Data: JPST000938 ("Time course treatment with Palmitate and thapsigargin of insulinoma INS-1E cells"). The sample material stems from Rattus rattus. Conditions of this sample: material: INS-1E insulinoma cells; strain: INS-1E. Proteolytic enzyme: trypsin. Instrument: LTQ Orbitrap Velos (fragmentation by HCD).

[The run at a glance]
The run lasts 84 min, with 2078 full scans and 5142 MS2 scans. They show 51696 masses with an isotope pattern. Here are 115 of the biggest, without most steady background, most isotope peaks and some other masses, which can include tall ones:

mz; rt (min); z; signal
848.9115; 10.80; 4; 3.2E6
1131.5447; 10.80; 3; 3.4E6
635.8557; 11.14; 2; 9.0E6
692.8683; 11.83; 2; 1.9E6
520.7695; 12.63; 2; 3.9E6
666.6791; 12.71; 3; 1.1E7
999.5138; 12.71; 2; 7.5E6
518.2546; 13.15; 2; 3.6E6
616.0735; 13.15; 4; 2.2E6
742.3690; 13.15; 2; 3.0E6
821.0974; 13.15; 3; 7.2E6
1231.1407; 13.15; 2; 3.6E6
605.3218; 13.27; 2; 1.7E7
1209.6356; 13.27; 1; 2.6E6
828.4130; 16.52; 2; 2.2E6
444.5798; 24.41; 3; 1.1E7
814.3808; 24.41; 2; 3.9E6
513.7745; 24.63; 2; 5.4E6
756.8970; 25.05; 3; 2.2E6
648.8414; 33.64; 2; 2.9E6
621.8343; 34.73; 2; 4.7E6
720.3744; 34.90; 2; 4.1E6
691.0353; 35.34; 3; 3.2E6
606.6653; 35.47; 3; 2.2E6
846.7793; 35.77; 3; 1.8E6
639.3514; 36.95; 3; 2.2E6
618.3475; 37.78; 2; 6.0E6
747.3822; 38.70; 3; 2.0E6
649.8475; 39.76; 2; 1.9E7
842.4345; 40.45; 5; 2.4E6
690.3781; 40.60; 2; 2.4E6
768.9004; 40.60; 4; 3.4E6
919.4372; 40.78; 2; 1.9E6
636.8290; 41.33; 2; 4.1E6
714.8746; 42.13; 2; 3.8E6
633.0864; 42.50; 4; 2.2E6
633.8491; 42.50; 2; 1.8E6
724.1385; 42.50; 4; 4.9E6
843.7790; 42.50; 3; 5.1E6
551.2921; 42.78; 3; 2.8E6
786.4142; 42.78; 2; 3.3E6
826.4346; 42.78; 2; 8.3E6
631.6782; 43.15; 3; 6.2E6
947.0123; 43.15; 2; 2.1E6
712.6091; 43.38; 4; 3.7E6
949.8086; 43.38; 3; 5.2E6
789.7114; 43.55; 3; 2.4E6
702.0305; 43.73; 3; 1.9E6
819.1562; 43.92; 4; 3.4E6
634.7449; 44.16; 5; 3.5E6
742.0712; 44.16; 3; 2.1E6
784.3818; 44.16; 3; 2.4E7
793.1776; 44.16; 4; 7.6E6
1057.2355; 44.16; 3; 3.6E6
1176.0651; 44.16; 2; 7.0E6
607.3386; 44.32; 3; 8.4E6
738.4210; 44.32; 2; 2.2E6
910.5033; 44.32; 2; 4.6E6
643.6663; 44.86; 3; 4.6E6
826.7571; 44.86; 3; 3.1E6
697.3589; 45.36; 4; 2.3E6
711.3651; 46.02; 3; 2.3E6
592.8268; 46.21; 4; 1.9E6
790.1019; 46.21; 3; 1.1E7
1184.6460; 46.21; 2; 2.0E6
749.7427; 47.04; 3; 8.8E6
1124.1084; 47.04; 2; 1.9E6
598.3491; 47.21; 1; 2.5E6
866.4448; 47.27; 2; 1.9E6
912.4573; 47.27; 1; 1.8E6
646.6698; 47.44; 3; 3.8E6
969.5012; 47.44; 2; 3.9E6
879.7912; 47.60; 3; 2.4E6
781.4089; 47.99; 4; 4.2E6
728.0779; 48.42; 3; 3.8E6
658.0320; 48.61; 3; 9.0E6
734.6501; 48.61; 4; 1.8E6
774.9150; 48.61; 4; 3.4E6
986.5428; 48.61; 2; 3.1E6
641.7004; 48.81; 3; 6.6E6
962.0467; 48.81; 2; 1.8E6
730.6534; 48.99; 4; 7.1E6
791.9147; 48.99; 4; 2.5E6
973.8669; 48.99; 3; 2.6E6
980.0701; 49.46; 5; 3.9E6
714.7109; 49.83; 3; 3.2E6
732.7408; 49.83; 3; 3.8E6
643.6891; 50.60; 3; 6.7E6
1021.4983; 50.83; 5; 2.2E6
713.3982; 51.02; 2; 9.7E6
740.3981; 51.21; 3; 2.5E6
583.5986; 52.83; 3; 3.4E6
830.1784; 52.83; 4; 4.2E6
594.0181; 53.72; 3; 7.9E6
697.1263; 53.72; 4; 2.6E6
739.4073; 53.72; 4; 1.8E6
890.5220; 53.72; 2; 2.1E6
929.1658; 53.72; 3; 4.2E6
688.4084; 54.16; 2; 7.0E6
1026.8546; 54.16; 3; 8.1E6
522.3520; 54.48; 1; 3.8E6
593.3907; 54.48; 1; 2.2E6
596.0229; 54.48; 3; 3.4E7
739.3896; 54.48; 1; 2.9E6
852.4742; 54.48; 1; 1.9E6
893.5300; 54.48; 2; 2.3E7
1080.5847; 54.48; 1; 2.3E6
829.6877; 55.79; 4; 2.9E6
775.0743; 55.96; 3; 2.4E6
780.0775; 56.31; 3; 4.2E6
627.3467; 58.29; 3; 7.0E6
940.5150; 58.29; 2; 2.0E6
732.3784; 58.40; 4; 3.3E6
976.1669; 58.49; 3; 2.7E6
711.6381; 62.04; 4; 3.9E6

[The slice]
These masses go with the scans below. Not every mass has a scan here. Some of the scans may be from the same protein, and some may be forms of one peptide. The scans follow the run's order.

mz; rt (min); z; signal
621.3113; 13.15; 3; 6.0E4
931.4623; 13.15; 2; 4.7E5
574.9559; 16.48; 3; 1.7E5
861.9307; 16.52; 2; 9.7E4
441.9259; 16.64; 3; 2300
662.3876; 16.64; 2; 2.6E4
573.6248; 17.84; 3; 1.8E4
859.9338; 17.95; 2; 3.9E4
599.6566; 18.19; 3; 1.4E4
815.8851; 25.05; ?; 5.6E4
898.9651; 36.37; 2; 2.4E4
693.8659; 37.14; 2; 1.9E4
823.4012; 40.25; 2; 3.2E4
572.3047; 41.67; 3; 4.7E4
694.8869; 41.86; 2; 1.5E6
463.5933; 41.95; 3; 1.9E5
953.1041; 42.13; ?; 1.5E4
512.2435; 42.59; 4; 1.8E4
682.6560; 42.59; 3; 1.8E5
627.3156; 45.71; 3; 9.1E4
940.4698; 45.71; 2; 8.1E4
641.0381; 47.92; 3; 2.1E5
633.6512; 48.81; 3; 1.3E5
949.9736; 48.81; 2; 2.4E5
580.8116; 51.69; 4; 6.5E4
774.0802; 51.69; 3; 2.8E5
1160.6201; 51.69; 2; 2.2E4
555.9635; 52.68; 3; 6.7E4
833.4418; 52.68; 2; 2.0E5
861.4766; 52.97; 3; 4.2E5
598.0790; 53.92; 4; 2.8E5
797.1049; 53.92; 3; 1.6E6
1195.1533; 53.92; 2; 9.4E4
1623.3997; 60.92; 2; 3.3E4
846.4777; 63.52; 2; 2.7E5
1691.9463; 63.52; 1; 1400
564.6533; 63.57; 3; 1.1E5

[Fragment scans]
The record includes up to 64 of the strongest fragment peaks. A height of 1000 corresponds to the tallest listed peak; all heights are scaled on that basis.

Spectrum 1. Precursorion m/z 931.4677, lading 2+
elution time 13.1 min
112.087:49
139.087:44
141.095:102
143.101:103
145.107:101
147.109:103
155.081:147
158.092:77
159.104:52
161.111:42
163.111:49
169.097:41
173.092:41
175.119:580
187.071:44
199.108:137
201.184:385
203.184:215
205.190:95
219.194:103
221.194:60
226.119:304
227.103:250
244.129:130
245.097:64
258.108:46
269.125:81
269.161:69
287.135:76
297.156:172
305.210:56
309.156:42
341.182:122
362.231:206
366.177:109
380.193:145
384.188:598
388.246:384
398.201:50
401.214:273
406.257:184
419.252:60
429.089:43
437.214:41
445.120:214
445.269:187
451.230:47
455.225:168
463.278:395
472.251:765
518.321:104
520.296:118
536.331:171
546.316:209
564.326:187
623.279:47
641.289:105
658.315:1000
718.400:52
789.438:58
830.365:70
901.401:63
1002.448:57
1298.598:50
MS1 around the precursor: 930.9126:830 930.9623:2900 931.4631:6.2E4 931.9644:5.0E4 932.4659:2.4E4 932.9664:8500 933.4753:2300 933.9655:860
Top hit: [iTRAQ8plex]-TGTPGAATAGDGEAPER
Probability: 0.90
Assigned peaks:
112.087: imm(R-NH3)
155.081: internal PG
158.092: y1-NH3
169.097: internal AP
173.092: internal AT
175.119: y1
187.071: internal GE
199.108: internal TP
226.119: internal PGA
227.103: internal PE
244.129: internal AAT
258.108: internal GEA
287.135: y2-NH3
297.156: internal PGAA
305.210: tag ion
384.188: y3-NH3
398.201: internal PGAAT
401.214: y3
406.257: b1
445.269: b2-H2O
455.225: y4-NH3
463.278: b2
472.251: y4
536.331: a3
546.316: b3-H2O
564.326: b3
641.289: y6-NH3
658.315: y6
718.400: b5
789.438: b6
830.365: y8
901.401: y9
1002.448: y10
1298.598: y14

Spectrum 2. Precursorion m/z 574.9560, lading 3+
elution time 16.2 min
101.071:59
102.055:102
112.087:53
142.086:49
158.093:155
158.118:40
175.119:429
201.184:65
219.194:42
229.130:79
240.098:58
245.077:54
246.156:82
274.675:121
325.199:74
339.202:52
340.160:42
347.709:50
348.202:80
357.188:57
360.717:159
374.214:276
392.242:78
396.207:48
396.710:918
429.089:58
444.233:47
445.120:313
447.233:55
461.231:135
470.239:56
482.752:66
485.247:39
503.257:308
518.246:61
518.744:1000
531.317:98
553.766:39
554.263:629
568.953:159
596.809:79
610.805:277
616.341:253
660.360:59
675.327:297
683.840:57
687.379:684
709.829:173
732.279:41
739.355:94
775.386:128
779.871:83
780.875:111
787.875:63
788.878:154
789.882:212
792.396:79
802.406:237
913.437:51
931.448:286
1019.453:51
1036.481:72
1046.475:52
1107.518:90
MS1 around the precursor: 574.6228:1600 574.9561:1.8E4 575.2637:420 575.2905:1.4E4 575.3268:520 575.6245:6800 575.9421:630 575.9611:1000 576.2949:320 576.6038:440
Top hit: [iTRAQ8plex]-SREDEDALEQAR
Probability: 0.99
Assigned peaks:
101.071: imm(Q)
102.055: imm(E)
112.087: imm(R-NH3)
158.093: y1-NH3
175.119: y1
229.130: y2-NH3
245.077: internal ED
246.156: y2
274.675: b2^2
339.202: b3^2
357.188: y3-NH3
374.214: y3
392.242: b1
396.710: b4^2
461.231: b5^2
485.247: y4-H2O
503.257: y4
518.744: b6^2
531.317: b2-NH3
554.263: b7^2
568.953: parent-H2O^3
610.805: b8^2
616.341: y5
660.360: b3-NH3
675.327: b9^2
687.379: y6
739.355: b10^2
775.386: b4-NH3
802.406: y7
913.437: y8-H2O
931.448: y8
1019.453: b6-NH3
1036.481: b6
1046.475: y9
1107.518: b7

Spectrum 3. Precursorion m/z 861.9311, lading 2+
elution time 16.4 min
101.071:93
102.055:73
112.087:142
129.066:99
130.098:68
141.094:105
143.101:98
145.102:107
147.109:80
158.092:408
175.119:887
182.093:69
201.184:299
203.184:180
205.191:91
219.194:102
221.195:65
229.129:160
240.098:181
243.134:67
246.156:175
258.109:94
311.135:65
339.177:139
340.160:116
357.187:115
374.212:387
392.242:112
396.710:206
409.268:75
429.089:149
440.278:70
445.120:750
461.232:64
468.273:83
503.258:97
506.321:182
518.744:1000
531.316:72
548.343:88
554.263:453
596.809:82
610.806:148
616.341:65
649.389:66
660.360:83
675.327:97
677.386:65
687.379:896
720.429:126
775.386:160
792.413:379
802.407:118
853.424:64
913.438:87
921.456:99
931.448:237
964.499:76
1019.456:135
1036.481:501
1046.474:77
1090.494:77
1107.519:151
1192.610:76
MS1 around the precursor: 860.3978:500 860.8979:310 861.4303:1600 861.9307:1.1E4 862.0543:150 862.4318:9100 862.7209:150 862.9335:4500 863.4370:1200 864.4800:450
Same neutral mass as scan 2, in a different charge state and at about the same time. The peaks in common include scan 2's y2, y3, y4, y5, y6, y7, y8 and y9.
Top hit: [iTRAQ8plex]-SREDEDALEQAR
Probability: 0.99
Assigned peaks:
101.071: imm(Q)
102.055: imm(E)
112.087: imm(R-NH3)
158.092: y1-NH3
175.119: y1
229.129: y2-NH3
240.098: internal EQ-H2O
243.134: internal LE
246.156: y2
258.109: internal EQ
357.187: y3-NH3
374.212: y3
392.242: b1
503.258: y4
518.744: b6^2
531.316: b2-NH3
548.343: b2
554.263: b7^2
610.806: b8^2
616.341: y5
649.389: a3
660.360: b3-NH3
675.327: b9^2
677.386: b3
687.379: y6
775.386: b4-NH3
792.413: b4
802.407: y7
853.424: parent-NH3^2
913.438: y8-H2O
921.456: b5
931.448: y8
1019.456: b6-NH3
1036.481: b6
1046.474: y9
1090.494: b7-NH3
1107.519: b7

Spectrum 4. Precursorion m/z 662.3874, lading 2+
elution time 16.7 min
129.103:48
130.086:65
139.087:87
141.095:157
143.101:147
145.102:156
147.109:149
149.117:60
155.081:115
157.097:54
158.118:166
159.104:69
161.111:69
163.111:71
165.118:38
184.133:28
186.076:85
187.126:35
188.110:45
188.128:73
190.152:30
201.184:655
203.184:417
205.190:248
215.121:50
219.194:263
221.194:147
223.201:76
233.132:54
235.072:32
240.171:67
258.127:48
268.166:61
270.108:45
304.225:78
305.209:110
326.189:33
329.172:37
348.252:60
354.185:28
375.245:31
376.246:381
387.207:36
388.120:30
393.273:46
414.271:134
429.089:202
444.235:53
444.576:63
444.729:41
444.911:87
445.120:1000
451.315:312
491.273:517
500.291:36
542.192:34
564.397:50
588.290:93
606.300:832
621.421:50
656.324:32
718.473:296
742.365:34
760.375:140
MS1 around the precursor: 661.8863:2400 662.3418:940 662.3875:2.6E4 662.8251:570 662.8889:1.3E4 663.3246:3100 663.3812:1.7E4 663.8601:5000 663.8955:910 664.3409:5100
Top hit: [iTRAQ8plex]-ADDPGIK[iTRAQ8plex]
Probability: 0.99
Assigned peaks:
268.166: internal PGI
270.108: internal DPG
305.209: tag ion
348.252: a1
376.246: b1
451.315: y1
491.273: b2
564.397: y2
588.290: b3-H2O
606.300: b3
621.421: y3
718.473: y4
742.365: b5-H2O
760.375: b5

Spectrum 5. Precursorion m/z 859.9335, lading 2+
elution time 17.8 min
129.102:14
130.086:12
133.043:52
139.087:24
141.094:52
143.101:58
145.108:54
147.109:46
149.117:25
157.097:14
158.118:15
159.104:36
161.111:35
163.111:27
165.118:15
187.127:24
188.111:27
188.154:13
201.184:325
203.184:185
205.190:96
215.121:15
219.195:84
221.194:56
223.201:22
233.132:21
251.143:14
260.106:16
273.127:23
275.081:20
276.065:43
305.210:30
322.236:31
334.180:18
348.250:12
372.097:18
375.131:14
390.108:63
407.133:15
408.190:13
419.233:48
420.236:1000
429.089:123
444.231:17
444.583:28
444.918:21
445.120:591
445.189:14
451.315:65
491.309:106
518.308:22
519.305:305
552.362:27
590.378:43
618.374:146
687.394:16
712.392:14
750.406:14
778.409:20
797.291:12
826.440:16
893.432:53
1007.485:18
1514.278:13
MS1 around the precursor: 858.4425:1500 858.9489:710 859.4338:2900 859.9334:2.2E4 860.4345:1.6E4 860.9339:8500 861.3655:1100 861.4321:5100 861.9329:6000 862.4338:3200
Top hit: [iTRAQ8plex]-DVVC[Carbamidomethyl]DNC[Carbamidomethyl]TK[iTRAQ8plex]
Probability: 0.99
Assigned peaks:
133.043: imm(C(cam))
260.106: internal VC[Carbamidomethyl]
275.081: internal NC[Carbamidomethyl]
276.065: internal C[Carbamidomethyl]D
305.210: tag ion
375.131: internal VC[Carbamidomethyl]D
390.108: internal C[Carbamidomethyl]DN
420.236: b1
451.315: y1
491.309: a2
519.305: b2
552.362: y2
590.378: a3
618.374: b3
712.392: y3
750.406: a4
778.409: b4
826.440: y4
893.432: b5
1007.485: b6

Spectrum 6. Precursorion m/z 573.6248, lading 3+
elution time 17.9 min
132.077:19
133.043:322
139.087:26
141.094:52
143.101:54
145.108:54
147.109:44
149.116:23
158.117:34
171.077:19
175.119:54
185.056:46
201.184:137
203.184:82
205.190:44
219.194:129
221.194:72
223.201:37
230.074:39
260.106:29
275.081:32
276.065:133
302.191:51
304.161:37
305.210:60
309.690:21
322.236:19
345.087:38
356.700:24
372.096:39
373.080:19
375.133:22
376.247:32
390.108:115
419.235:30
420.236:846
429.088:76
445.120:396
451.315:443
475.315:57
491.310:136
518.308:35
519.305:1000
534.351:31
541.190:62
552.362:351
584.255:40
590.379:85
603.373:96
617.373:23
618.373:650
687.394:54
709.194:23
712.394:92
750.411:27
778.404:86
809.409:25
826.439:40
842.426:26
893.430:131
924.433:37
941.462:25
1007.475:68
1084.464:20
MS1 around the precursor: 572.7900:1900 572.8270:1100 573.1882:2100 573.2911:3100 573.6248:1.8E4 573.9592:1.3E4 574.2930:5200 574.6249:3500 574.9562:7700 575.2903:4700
Same neutral mass as scan 5, at another charge and at about the same time. Shared peaks include scan 5's b3, b4, b5, b6, y1, y2, y3 and y4.
Top hit: [iTRAQ8plex]-DVVC[Carbamidomethyl]DNC[Carbamidomethyl]TK[iTRAQ8plex]
Probability: 0.99
Assigned peaks:
133.043: imm(C(cam))
230.074: internal DN
260.106: internal VC[Carbamidomethyl]
275.081: internal NC[Carbamidomethyl]
276.065: internal C[Carbamidomethyl]D
305.210: tag ion
356.700: y3^2
375.133: internal VC[Carbamidomethyl]D
390.108: internal C[Carbamidomethyl]DN
420.236: b1
451.315: y1
491.310: a2
519.305: b2
534.351: y2-H2O
552.362: y2
590.379: a3
618.373: b3
712.394: y3
750.411: a4
778.404: b4
809.409: y4-NH3
826.439: y4
893.430: b5
924.433: y5-NH3
941.462: y5
1007.475: b6
1084.464: y6-NH3

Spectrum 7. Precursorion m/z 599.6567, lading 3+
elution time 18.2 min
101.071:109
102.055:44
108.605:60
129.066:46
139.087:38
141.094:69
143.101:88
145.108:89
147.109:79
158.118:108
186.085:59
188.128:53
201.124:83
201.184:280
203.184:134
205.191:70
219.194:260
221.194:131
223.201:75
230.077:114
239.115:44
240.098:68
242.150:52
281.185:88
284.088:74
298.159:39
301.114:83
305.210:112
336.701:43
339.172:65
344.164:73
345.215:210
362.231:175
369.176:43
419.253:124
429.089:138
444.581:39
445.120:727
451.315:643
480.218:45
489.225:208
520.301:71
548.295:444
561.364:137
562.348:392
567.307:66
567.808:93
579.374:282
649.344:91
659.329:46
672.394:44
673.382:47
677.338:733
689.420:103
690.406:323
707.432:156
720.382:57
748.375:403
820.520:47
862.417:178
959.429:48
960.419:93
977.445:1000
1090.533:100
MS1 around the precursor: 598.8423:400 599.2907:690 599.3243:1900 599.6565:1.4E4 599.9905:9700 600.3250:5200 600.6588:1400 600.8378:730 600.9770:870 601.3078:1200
Top hit: [iTRAQ8plex]-GGEEANDLQQK[iTRAQ8plex]
Probability: 0.99
Assigned peaks:
101.071: imm(Q)
102.055: imm(E)
186.085: internal AN
230.077: internal ND
242.150: internal LQ
301.114: internal AND
305.210: tag ion
362.231: b1
419.253: b2
451.315: y1
520.301: a3
548.295: b3
561.364: y2-H2O
562.348: y2-NH3
579.374: y2
649.344: a4
659.329: b4-H2O
677.338: b4
689.420: y3-H2O
690.406: y3-NH3
707.432: y3
720.382: a5
748.375: b5
820.520: y4
862.417: b6
959.429: b7-H2O
960.419: b7-NH3
977.445: b7
1090.533: b8

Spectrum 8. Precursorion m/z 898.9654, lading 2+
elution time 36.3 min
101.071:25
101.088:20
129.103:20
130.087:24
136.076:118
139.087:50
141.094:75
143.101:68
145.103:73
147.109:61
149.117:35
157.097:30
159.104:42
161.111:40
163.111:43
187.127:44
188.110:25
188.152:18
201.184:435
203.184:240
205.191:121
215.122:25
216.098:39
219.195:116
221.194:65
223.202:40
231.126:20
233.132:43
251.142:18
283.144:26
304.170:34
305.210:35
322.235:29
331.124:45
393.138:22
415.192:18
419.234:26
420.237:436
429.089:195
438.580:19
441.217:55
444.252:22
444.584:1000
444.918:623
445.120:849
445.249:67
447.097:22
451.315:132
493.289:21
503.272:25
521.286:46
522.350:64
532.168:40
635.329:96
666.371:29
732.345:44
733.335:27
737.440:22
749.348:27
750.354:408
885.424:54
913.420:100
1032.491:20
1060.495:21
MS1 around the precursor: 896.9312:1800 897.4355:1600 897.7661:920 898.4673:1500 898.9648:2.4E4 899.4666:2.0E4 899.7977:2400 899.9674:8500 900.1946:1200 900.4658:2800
Top hit: [iTRAQ8plex]-DTNDYFSQAK[iTRAQ8plex]
Probability: 0.99
Assigned peaks:
101.071: imm(Q)
136.076: imm(Y)
305.210: tag ion
331.124: internal TND
393.138: internal NDY
420.237: b1
451.315: y1
493.289: a2
503.272: b2-H2O
521.286: b2
522.350: y2
635.329: b3
732.345: b4-H2O
733.335: b4-NH3
737.440: y4
750.354: b4
885.424: a5
913.420: b5
1032.491: a6
1060.495: b6

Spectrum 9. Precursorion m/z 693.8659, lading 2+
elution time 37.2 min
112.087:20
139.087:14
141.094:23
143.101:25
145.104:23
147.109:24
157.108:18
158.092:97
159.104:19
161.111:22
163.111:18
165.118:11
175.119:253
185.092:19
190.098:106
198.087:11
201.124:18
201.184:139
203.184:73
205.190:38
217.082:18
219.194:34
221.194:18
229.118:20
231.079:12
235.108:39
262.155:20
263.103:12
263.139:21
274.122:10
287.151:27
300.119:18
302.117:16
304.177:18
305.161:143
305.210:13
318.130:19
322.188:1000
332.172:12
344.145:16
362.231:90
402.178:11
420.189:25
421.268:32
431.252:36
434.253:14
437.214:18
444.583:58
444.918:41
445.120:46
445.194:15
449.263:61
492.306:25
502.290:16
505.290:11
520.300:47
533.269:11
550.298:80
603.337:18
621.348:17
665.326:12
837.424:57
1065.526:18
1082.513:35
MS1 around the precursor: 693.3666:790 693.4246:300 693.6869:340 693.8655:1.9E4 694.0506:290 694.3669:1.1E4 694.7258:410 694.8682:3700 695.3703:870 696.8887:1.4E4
Top hit: [iTRAQ8plex]-GSATTDLDFR
Probability: 0.90
Assigned peaks:
112.087: imm(R-NH3)
157.108: y1-H2O
158.092: y1-NH3
175.119: y1
201.124: internal DL-CO
217.082: internal TD
229.118: internal DL
235.108: internal DF-CO
263.103: internal DF
300.119: internal TTD-H2O
304.177: y2-H2O
305.161: y2-NH3
305.210: tag ion
318.130: internal TTD
322.188: y2
344.145: internal DLD
362.231: b1
420.189: y3-NH3
421.268: a2
431.252: b2-H2O
437.214: y3
445.194: internal TDLD
449.263: b2
492.306: a3
502.290: b3-H2O
520.300: b3
533.269: y4-NH3
550.298: y4
603.337: b4-H2O
621.348: b4
665.326: y5
837.424: b6
1065.526: b8

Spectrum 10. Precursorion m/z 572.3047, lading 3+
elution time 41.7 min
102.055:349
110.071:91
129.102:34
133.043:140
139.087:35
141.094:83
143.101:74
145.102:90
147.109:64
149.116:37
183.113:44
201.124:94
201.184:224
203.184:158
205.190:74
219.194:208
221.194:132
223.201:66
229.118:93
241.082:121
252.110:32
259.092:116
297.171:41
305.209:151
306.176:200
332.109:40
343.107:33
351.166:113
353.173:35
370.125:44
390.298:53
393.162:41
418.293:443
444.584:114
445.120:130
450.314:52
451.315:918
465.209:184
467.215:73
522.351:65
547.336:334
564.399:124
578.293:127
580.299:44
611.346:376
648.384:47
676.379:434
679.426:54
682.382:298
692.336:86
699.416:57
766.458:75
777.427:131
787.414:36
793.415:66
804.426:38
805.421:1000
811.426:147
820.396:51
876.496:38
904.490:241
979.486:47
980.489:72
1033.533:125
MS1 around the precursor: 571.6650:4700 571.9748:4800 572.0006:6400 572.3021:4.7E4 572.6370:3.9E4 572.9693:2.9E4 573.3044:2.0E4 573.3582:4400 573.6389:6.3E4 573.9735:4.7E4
Top hit: [iTRAQ8plex]-IEEEVEAC[Carbamidomethyl]K[iTRAQ8plex]
Probability: 0.90
Assigned peaks:
102.055: imm(E)
133.043: imm(C(cam))
201.124: internal EV-CO
229.118: internal EV
241.082: internal EE-H2O
259.092: internal EE
305.209: tag ion
306.176: y2^2
390.298: a1
418.293: b1
451.315: y1
547.336: b2
611.346: y2
648.384: a3
676.379: b3
682.382: y3
777.427: a4
787.414: b4-H2O
793.415: y4-H2O
805.421: b4
811.426: y4
876.496: a5
904.490: b5
1033.533: b6

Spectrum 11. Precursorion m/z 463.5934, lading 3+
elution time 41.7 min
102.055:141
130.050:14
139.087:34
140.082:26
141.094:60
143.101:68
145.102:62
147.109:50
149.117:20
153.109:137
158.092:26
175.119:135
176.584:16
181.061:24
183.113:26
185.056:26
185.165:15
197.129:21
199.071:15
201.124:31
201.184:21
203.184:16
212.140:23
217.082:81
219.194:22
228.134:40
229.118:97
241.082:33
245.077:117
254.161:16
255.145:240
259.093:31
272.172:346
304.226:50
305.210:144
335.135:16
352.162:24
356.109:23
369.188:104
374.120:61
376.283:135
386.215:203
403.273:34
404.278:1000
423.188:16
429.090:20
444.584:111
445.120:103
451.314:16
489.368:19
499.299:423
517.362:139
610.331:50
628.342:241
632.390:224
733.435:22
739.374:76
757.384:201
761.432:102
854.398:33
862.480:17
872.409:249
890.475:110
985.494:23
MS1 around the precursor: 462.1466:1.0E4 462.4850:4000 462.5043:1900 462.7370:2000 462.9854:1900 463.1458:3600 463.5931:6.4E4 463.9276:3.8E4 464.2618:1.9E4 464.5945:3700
Top hit: [iTRAQ8plex]-VIDEELNPR
Probability: 0.99
Assigned peaks:
102.055: imm(E)
158.092: y1-NH3
175.119: y1
201.124: internal ID-CO
217.082: internal DE-CO
228.134: internal LN
229.118: internal ID
241.082: internal EE-H2O
245.077: internal DE
254.161: y2-H2O
255.145: y2-NH3
259.093: internal EE
272.172: y2
305.210: tag ion
356.109: internal DEE-H2O
369.188: y3-NH3
374.120: internal DEE
376.283: a1
386.215: y3
404.278: b1
489.368: a2
499.299: y4
517.362: b2
610.331: y5-H2O
628.342: y5
632.390: b3
733.435: a4
739.374: y6-H2O
757.384: y6
761.432: b4
854.398: y7-H2O
862.480: a5
872.409: y7
890.475: b5
985.494: y8

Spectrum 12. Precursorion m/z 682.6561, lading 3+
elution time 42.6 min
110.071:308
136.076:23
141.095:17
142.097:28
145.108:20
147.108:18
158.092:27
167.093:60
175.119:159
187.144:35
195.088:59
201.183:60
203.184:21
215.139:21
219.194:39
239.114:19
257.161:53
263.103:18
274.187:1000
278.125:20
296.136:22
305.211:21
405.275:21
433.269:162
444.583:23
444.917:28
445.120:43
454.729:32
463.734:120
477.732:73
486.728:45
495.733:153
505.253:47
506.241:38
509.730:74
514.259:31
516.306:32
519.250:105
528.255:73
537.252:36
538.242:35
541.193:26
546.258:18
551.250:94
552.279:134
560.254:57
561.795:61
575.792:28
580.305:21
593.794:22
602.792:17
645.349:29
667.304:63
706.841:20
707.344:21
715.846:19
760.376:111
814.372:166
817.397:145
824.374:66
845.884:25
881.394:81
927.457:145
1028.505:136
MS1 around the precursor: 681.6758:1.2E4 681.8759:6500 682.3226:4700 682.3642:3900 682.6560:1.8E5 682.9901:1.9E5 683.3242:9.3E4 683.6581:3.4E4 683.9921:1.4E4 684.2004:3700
Top hit: [iTRAQ8plex]-QM[Oxidation]EDGHTLFDYDVR
Probability: 0.99
Assigned peaks:
110.071: imm(H)
136.076: imm(Y)
158.092: y1-NH3
167.093: internal GH-CO
175.119: y1
187.144: internal TL-CO
195.088: internal GH
215.139: internal TL
239.114: internal HT
257.161: y2-NH3
263.103: internal FD
274.187: y2
278.125: internal GHT-H2O
296.136: internal GHT
305.211: tag ion
405.275: a1
433.269: b1
506.241: y8-NH3^2
509.730: b6^2
516.306: b2-CH4SO
541.193: internal FDYD
551.250: b7-H2O^2
552.279: y4
560.254: b7^2
580.305: b2
602.792: y10-H2O^2
645.349: b3-CH4SO
667.304: y5
760.376: b4-CH4SO
814.372: y6
817.397: b5-CH4SO
824.374: b4
881.394: b5
927.457: y7
1028.505: y8

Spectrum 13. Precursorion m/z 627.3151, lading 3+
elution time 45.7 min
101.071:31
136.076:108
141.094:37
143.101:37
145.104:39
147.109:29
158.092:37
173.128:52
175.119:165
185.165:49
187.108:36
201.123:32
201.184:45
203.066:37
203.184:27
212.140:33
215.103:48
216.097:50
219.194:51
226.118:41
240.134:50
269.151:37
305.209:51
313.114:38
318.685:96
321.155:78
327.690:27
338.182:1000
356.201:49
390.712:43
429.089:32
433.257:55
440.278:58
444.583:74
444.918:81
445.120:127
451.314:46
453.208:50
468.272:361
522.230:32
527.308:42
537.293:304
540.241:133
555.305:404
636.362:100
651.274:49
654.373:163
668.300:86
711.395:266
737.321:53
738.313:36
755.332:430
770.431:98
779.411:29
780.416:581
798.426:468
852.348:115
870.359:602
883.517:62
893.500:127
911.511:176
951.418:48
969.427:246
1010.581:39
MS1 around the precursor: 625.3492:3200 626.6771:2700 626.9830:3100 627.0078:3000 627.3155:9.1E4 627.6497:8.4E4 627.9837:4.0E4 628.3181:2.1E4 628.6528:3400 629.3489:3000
Top hit: [iTRAQ8plex]-YSVGSLVDSQSDYR
Probability: 0.99
Assigned peaks:
101.071: imm(Q)
136.076: imm(Y)
158.092: y1-NH3
173.128: internal SL-CO
175.119: y1
187.108: internal SV
201.123: internal SL
203.066: internal DS
215.103: internal VD
216.097: internal SQ
305.209: tag ion
321.155: y2-NH3
338.182: y2
440.278: a1
453.208: y3
468.272: b1
522.230: y4-H2O
527.308: a2
537.293: b2-H2O
540.241: y4
555.305: b2
636.362: b3-H2O
651.274: y5-NH3
654.373: b3
668.300: y5
711.395: b4
737.321: y6-H2O
738.313: y6-H2O M+1
755.332: y6
770.431: a5
780.416: b5-H2O
798.426: b5
852.348: y7-H2O
870.359: y7
883.517: a6
893.500: b6-H2O
911.511: b6
951.418: y8-H2O
969.427: y8
1010.581: b7

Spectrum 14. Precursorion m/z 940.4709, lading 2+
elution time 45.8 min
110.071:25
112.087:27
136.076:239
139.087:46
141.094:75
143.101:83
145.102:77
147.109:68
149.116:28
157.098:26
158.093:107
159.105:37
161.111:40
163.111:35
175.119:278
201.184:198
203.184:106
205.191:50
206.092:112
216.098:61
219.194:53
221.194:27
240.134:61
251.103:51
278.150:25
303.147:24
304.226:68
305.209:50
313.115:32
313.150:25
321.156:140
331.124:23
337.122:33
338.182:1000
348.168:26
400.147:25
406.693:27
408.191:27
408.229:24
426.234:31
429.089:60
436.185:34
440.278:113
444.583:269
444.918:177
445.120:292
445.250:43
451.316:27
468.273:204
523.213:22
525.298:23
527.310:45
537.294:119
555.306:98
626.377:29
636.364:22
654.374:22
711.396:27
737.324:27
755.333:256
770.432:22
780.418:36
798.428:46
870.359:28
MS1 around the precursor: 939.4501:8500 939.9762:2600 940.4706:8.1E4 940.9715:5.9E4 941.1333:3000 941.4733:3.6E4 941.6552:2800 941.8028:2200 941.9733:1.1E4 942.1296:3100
Same neutral mass as scan 13, in a different charge state and at about the same time. Shared peaks include that scan's b2, b3, b4, b5, y1, y2, y6 and y7.
Top hit: [iTRAQ8plex]-YSVGSLVDSQSDYR
Probability: 0.99
Assigned peaks:
112.087: imm(R-NH3)
136.076: imm(Y)
157.098: internal VG
158.093: y1-NH3
175.119: y1
216.098: internal SQ
305.209: tag ion
313.115: internal DSQ-H2O
321.156: y2-NH3
331.124: internal DSQ
338.182: y2
436.185: y3-NH3
440.278: a1
468.273: b1
523.213: y4-NH3
527.310: a2
537.294: b2-H2O
555.306: b2
626.377: a3
636.364: b3-H2O
654.374: b3
711.396: b4
737.324: y6-H2O
755.333: y6
770.432: a5
780.418: b5-H2O
798.428: b5
870.359: y7

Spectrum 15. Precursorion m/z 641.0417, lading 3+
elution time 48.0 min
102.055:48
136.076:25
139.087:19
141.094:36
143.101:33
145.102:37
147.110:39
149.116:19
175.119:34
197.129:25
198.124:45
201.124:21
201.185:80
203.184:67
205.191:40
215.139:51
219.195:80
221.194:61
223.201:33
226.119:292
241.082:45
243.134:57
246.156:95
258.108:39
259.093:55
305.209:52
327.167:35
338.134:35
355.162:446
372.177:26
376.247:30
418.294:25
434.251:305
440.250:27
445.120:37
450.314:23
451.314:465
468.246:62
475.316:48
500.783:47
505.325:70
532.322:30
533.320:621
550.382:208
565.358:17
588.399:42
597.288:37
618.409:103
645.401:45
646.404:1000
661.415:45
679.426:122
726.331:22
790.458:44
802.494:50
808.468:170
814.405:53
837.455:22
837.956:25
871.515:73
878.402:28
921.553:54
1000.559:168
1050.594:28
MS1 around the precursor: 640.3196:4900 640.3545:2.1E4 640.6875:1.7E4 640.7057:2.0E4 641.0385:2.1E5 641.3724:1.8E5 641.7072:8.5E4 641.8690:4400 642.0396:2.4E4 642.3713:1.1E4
Top hit: [iTRAQ8plex]-EVIPQEIEEVK[iTRAQ8plex]
Probability: 0.99
Assigned peaks:
102.055: imm(E)
198.124: internal PQ-CO
215.139: internal EI-CO
226.119: internal PQ
241.082: internal EE-H2O
243.134: internal EI
258.108: internal QE
259.093: internal EE
305.209: tag ion
355.162: internal PQE
372.177: internal EIE
434.251: b1
451.314: y1
468.246: internal IPQE
505.325: a2
533.320: b2
550.382: y2
597.288: internal PQEIE
618.409: a3
646.404: b3
661.415: y3-H2O
679.426: y3
726.331: internal PQEIEE
790.458: y4-H2O
808.468: y4
871.515: b5
921.553: y5
1000.559: b6
1050.594: y6

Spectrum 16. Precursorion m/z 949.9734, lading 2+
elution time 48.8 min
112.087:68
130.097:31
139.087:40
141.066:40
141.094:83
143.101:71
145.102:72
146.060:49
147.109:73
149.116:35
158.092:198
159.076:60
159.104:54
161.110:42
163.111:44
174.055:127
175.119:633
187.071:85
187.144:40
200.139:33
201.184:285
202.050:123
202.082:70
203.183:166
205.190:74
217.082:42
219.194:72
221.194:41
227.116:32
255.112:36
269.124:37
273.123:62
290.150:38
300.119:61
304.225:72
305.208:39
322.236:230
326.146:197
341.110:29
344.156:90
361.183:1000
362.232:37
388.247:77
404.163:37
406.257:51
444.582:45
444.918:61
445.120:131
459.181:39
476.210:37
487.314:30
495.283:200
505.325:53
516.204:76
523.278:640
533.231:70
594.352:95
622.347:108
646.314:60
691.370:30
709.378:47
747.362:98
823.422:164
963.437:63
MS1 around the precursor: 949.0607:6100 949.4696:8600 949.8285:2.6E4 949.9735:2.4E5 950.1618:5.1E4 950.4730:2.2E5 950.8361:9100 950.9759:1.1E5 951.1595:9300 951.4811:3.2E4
Top hit: [iTRAQ8plex]-W[Dioxidation]VSNISETLGDGER
Probability: 0.90
Assigned peaks:
112.087: imm(R-NH3)
158.092: y1-NH3
159.076: internal GE-CO
175.119: y1
187.071: internal GE
202.082: internal SN
217.082: internal SE
305.208: tag ion
344.156: y3-NH3
361.183: y3
459.181: y4-NH3
476.210: y4
495.283: a1
516.204: y5-NH3
523.278: b1
533.231: y5
594.352: a2
622.347: b2
646.314: y6
691.370: b3-H2O
709.378: b3
747.362: y7
823.422: b4
963.437: y9

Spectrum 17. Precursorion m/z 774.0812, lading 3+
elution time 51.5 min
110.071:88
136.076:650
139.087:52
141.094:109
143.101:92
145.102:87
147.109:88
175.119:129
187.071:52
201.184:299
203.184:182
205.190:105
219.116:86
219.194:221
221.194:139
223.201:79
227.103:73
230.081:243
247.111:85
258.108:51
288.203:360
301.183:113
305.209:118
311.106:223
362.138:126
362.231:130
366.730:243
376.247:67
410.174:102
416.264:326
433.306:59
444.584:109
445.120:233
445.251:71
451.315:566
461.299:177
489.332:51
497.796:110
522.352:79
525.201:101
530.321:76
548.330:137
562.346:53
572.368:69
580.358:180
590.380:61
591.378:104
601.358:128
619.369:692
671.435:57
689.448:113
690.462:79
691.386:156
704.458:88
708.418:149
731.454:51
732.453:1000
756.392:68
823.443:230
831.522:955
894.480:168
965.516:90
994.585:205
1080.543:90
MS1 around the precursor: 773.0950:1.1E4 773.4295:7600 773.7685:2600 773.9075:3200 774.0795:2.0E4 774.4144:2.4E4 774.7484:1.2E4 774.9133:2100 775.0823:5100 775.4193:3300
Top hit: [iTRAQ8plex]-GVSAIVYM[Oxidation]VDAADQEK[iTRAQ8plex]
Probability: 0.99
Assigned peaks:
136.076: imm(Y)
187.071: internal DA
219.116: internal M[Oxidation]V-CO
247.111: internal M[Oxidation]V
258.108: internal QE
305.209: tag ion
311.106: internal YM[Oxidation]
362.138: internal M[Oxidation]VD
362.231: b1
410.174: internal VYM[Oxidation]
433.306: a2
451.315: y1
461.299: b2
525.201: internal YM[Oxidation]VD
530.321: b3-H2O
548.330: b3
562.346: y2-H2O
580.358: y2
591.378: a4
601.358: b4-H2O
619.369: b4
691.386: y3-NH3
704.458: a5
708.418: y3
732.453: b5
823.443: y4
831.522: b6
894.480: y5
965.516: y6
994.585: b7
1080.543: y7

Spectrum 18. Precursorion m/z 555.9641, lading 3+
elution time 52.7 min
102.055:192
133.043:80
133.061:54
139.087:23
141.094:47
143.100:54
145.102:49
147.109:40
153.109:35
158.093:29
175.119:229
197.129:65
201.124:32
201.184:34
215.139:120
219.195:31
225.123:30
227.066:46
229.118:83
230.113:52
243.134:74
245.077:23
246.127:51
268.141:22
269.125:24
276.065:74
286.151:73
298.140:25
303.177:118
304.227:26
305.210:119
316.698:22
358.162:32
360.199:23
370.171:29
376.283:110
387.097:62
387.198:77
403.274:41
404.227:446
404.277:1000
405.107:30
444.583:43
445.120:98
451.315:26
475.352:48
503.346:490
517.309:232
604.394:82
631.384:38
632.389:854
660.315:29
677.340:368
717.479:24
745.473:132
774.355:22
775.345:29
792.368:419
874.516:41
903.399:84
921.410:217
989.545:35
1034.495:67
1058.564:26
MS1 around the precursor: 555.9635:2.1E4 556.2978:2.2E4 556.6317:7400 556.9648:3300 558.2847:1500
Top hit: [iTRAQ8plex]-VVELEDC[Carbamidomethyl]ITQR
Probability: 0.99
Assigned peaks:
102.055: imm(E)
133.043: imm(C(cam))
158.093: y1-NH3
175.119: y1
197.129: internal IT-H2O
201.124: internal VE-CO
215.139: internal IT
225.123: internal EL-H2O
227.066: internal ED-H2O
229.118: internal VE
230.113: internal TQ
243.134: internal EL
245.077: internal ED
276.065: internal DC[Carbamidomethyl]
286.151: y2-NH3
303.177: y2
305.210: tag ion
358.162: internal LED
376.283: a1
387.097: internal EDC[Carbamidomethyl]-H2O
387.198: y3-NH3
404.227: y3
404.277: b1
405.107: internal EDC[Carbamidomethyl]
475.352: a2
503.346: b2
517.309: y4
604.394: a3
632.389: b3
660.315: y5-NH3
677.340: y5
717.479: a4
745.473: b4
774.355: y6-H2O
775.345: y6-NH3
792.368: y6
874.516: b5
903.399: y7-H2O
921.410: y7
989.545: b6
1034.495: y8

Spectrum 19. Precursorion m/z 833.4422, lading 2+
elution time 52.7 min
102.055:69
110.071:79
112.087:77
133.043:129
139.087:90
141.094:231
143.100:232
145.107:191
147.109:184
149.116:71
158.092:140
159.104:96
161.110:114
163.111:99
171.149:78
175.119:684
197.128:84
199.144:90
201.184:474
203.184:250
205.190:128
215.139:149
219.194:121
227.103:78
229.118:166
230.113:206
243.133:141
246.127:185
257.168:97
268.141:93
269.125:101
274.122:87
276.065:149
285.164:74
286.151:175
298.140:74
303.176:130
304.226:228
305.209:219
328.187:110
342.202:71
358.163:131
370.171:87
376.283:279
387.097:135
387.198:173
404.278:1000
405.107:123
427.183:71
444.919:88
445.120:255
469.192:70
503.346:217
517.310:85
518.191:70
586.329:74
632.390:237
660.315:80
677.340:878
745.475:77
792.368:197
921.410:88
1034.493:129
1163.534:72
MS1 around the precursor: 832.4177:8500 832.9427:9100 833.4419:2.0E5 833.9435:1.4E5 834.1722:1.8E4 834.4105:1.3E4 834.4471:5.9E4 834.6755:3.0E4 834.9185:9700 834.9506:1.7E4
Same neutral mass as scan 18, in a different charge state and at about the same time. Shared peaks include scan 18's b4, y1, y2, y4, y5, y6, y7 and y8.
Top hit: [iTRAQ8plex]-VVELEDC[Carbamidomethyl]ITQR
Probability: 0.99
Assigned peaks:
102.055: imm(E)
112.087: imm(R-NH3)
133.043: imm(C(cam))
158.092: y1-NH3
175.119: y1
197.128: internal IT-H2O
215.139: internal IT
229.118: internal VE
230.113: internal TQ
243.133: internal EL
246.127: internal C[Carbamidomethyl]I-CO
274.122: internal C[Carbamidomethyl]I
276.065: internal DC[Carbamidomethyl]
285.164: y2-H2O
286.151: y2-NH3
303.176: y2
305.209: tag ion
342.202: internal VEL
358.163: internal LED
376.283: a1
387.097: internal EDC[Carbamidomethyl]-H2O
387.198: y3-NH3
404.278: b1
405.107: internal EDC[Carbamidomethyl]
503.346: b2
517.310: y4
518.191: internal LEDC[Carbamidomethyl]
632.390: b3
660.315: y5-NH3
677.340: y5
745.475: b4
792.368: y6
921.410: y7
1034.493: y8
1163.534: y9

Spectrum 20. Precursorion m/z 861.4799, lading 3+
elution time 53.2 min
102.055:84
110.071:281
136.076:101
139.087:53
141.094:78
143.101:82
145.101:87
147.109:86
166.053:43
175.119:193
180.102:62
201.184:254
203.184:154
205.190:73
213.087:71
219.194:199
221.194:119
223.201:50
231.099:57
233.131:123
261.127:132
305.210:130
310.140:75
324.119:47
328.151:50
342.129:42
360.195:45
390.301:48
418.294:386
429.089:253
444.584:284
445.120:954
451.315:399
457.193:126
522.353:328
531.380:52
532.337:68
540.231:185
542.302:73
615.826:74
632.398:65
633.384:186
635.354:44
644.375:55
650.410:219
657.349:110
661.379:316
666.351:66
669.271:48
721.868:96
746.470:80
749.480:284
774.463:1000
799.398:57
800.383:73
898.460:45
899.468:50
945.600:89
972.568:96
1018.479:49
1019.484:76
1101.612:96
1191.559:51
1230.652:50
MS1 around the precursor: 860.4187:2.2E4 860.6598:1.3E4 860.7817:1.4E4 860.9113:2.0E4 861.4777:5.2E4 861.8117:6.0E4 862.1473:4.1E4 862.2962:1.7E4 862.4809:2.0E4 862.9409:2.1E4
Top hit: [iTRAQ8plex]-INELPTEETEIM[Oxidation]IVQAK[iTRAQ8plex]
Probability: 0.99
Assigned peaks:
102.055: imm(E)
305.210: tag ion
310.140: internal PTE-H2O
328.151: internal PTE
360.195: internal M[Oxidation]IV
390.301: a1
418.294: b1
451.315: y1
457.193: internal PTEE
522.353: y2
532.337: b2
632.398: y3-H2O
633.384: a3
650.410: y3
661.379: b3
746.470: a4
749.480: y4
774.463: b4
945.600: y6-CH4SO
972.568: b6
1101.612: b7
1230.652: b8

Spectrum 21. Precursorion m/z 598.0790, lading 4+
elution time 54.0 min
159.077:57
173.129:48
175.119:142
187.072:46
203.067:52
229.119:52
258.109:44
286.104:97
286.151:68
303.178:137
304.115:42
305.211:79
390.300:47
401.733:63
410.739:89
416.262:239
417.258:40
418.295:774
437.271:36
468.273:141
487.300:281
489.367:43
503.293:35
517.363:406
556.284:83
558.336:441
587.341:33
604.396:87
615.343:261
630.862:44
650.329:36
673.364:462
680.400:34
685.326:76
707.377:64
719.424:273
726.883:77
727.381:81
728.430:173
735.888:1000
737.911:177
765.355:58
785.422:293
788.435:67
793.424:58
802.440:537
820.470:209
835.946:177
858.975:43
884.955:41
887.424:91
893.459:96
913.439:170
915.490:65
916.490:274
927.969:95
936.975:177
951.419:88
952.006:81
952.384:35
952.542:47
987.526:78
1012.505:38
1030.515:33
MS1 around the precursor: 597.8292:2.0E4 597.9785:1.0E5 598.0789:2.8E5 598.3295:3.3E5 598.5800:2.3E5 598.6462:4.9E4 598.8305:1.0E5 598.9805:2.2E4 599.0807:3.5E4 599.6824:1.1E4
Top hit: [iTRAQ8plex]-LVSDTVGQRVDEIDAAIQR
Probability: 0.99
Assigned peaks:
159.077: internal DA-CO
175.119: y1
187.072: internal DA
203.067: internal SD
229.119: internal ID
258.109: internal DAA
286.104: internal SDT-H2O
286.151: y2-NH3
303.178: y2
304.115: internal SDT
305.211: tag ion
390.300: a1
416.262: y3
417.258: y3 M+1
418.295: b1
487.300: y4
489.367: a2
517.363: b2
558.336: y5
604.396: b3
630.862: b9^2
673.364: y6
680.400: b10^2
707.377: y12^2
719.424: b4
726.883: y13-H2O^2
727.381: y13-NH3^2
735.888: y13^2
737.911: b11^2
785.422: y14^2
793.424: b12-H2O^2
802.440: b12^2
820.470: b5
835.946: y15^2
858.975: b13^2
893.459: y16^2
915.490: y8
916.490: b14^2
927.969: y17-H2O^2
936.975: y17^2
952.006: b15^2
987.526: b16^2
1012.505: y9-H2O
1030.515: y9

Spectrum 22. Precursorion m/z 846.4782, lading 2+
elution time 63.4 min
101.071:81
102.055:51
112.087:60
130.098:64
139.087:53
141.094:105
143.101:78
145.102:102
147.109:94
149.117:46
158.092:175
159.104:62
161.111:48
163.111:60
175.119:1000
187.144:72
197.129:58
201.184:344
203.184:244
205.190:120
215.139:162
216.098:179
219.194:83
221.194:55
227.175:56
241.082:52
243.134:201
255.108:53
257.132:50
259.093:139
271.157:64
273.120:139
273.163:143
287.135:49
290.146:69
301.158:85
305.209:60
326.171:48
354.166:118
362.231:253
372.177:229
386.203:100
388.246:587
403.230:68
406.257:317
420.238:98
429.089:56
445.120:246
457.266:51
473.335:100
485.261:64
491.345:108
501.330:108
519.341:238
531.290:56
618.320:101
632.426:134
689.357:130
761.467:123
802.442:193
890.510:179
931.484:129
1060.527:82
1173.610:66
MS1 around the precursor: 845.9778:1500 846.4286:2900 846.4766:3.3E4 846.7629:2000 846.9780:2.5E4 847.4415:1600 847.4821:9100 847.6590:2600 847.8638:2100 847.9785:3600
Top hit: [iTRAQ8plex]-TLLEELASQLDR
Probability: 0.99
Assigned peaks:
101.071: imm(Q)
102.055: imm(E)
112.087: imm(R-NH3)
158.092: y1-NH3
175.119: y1
215.139: internal LE-CO
216.098: internal SQ
227.175: internal LL
241.082: internal EE-H2O
243.134: internal LE
259.093: internal EE
273.120: y2-NH3
287.135: internal ASQ
290.146: y2
305.209: tag ion
354.166: internal LEE-H2O
372.177: internal LEE
386.203: y3-NH3
403.230: y3
406.257: b1
485.261: internal LLEE
491.345: a2
501.330: b2-H2O
519.341: b2
531.290: y4
618.320: y5
632.426: b3
689.357: y6
761.467: b4
802.442: y7
890.510: b5
931.484: y8
1060.527: y9
1173.610: y10

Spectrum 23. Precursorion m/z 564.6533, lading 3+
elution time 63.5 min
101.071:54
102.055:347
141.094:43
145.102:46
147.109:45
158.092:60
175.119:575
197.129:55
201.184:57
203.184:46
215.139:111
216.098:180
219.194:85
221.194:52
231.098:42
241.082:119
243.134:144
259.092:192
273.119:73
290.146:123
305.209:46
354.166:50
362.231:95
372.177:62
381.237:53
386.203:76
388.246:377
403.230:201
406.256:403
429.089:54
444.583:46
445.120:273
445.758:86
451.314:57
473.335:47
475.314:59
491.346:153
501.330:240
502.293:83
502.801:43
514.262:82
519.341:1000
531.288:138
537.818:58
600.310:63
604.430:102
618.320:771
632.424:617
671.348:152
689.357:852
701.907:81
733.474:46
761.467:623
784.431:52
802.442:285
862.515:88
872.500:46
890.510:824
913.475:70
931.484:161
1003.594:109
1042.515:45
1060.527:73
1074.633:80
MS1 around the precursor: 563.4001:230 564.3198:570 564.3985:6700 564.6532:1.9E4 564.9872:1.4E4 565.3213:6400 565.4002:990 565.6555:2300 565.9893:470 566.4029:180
Same neutral mass as scan 22, in a different charge state and at about the same time. Recurring here: that scan's y2, y3, y4, y5, y6, y7, y8 and y9.
Top hit: [iTRAQ8plex]-TLLEELASQLDR
Probability: 0.99
Assigned peaks:
101.071: imm(Q)
102.055: imm(E)
158.092: y1-NH3
175.119: y1
215.139: internal LE-CO
216.098: internal SQ
231.098: internal EE-CO
241.082: internal EE-H2O
243.134: internal LE
259.092: internal EE
273.119: y2-NH3
290.146: y2
305.209: tag ion
354.166: internal LEE-H2O
372.177: internal LEE
386.203: y3-NH3
403.230: y3
406.256: b1
491.346: a2
501.330: b2-H2O
514.262: y4-NH3
519.341: b2
531.288: y4
600.310: y5-H2O
604.430: a3
618.320: y5
632.424: b3
671.348: y6-H2O
689.357: y6
733.474: a4
761.467: b4
784.431: y7-H2O
802.442: y7
862.515: a5
872.500: b5-H2O
890.510: b5
913.475: y8-H2O
931.484: y8
1003.594: b6
1042.515: y9-H2O
1060.527: y9
1074.633: b7

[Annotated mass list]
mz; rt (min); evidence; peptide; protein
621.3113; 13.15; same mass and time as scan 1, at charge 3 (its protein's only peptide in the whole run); [iTRAQ8plex]-TGTPGAATAGDGEAPER; Rab37 (rests on one peptide)
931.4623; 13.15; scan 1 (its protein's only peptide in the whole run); [iTRAQ8plex]-TGTPGAATAGDGEAPER; Rab37 (rests on one peptide)
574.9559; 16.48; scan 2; [iTRAQ8plex]-SREDEDALEQAR; Brd4
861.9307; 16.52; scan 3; [iTRAQ8plex]-SREDEDALEQAR; Brd4
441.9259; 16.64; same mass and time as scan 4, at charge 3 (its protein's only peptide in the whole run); [iTRAQ8plex]-ADDPGIK[iTRAQ8plex]; Clvs1 (rests on one peptide)
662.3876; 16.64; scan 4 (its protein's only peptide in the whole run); [iTRAQ8plex]-ADDPGIK[iTRAQ8plex]; Clvs1 (rests on one peptide)
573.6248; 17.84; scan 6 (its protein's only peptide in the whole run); [iTRAQ8plex]-DVVC[Carbamidomethyl]DNC[Carbamidomethyl]TK[iTRAQ8plex]; Usp30 (rests on one peptide)
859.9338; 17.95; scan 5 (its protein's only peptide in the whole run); [iTRAQ8plex]-DVVC[Carbamidomethyl]DNC[Carbamidomethyl]TK[iTRAQ8plex]; Usp30 (rests on one peptide)
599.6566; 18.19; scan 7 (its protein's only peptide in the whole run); [iTRAQ8plex]-GGEEANDLQQK[iTRAQ8plex]; Wiz (rests on one peptide)
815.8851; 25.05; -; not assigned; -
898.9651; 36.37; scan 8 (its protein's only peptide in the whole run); [iTRAQ8plex]-DTNDYFSQAK[iTRAQ8plex]; Thada (rests on one peptide)
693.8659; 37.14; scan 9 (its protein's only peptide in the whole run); [iTRAQ8plex]-GSATTDLDFR; Rbm6 (rests on one peptide)
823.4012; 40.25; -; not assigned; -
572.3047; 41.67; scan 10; [iTRAQ8plex]-IEEEVEAC[Carbamidomethyl]K[iTRAQ8plex]; Macf1
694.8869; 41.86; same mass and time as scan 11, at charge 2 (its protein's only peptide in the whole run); [iTRAQ8plex]-VIDEELNPR; Esyt1 (rests on one peptide)
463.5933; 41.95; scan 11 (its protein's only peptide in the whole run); [iTRAQ8plex]-VIDEELNPR; Esyt1 (rests on one peptide)
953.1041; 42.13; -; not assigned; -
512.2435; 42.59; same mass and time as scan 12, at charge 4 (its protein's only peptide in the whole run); [iTRAQ8plex]-QM[Oxidation]EDGHTLFDYDVR; Uhrf1 (rests on one peptide)
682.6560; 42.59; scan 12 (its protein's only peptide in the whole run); [iTRAQ8plex]-QM[Oxidation]EDGHTLFDYDVR; Uhrf1 (rests on one peptide)
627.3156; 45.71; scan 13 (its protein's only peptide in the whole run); [iTRAQ8plex]-YSVGSLVDSQSDYR; Ppfia2 (rests on one peptide)
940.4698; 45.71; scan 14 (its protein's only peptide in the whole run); [iTRAQ8plex]-YSVGSLVDSQSDYR; Ppfia2 (rests on one peptide)
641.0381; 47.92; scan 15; [iTRAQ8plex]-EVIPQEIEEVK[iTRAQ8plex]; Dst
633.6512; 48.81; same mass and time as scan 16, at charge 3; [iTRAQ8plex]-W[Dioxidation]VSNISETLGDGER; Dst
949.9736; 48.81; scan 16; [iTRAQ8plex]-W[Dioxidation]VSNISETLGDGER; Dst
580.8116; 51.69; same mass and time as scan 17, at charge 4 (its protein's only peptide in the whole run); [iTRAQ8plex]-GVSAIVYM[Oxidation]VDAADQEK[iTRAQ8plex]; Arl8a (rests on one peptide)
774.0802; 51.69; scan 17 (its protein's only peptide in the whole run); [iTRAQ8plex]-GVSAIVYM[Oxidation]VDAADQEK[iTRAQ8plex]; Arl8a (rests on one peptide)
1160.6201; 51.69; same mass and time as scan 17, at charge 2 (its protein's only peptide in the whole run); [iTRAQ8plex]-GVSAIVYM[Oxidation]VDAADQEK[iTRAQ8plex]; Arl8a (rests on one peptide)
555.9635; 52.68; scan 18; [iTRAQ8plex]-VVELEDC[Carbamidomethyl]ITQR; Golga4
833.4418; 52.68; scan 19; [iTRAQ8plex]-VVELEDC[Carbamidomethyl]ITQR; Golga4
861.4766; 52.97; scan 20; [iTRAQ8plex]-INELPTEETEIM[Oxidation]IVQAK[iTRAQ8plex]; Brd4
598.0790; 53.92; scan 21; [iTRAQ8plex]-LVSDTVGQRVDEIDAAIQR; Macf1
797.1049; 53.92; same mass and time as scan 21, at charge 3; [iTRAQ8plex]-LVSDTVGQRVDEIDAAIQR; Macf1
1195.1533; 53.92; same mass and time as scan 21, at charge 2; [iTRAQ8plex]-LVSDTVGQRVDEIDAAIQR; Macf1
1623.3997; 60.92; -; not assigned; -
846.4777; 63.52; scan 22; [iTRAQ8plex]-TLLEELASQLDR; Golga4
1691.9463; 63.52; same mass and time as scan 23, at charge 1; [iTRAQ8plex]-TLLEELASQLDR; Golga4
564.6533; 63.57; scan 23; [iTRAQ8plex]-TLLEELASQLDR; Golga4

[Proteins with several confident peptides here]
- Scans 2, 3 and 20: 2 peptides of Bromodomain containing 4 (Brd4, D3ZGX8, Rattus norvegicus). These scans cover residues 410-426 and 1518-1529 of its 1619 residues.
- Scans 10 and 21: 2 peptides of Microtubule-actin cross-linking factor 1 (Macf1, D3ZHV2, Rattus norvegicus). These scans cover residues 1018-1026 and 3696-3714 of its 5430 residues.
- Scans 15 and 16: 2 peptides of Dystonin (Dst, A0A8I5ZQD4, Rattus norvegicus). These scans cover residues 1629-1642 and 7153-7163 of its 7701 residues.
- Scans 18, 19, 22 and 23: 2 peptides of Golgin subfamily A member 4 (Golga4, Q5U4E6, Rattus norvegicus). These scans cover residues 1249-1260 and 1561-1571 of its 2259 residues.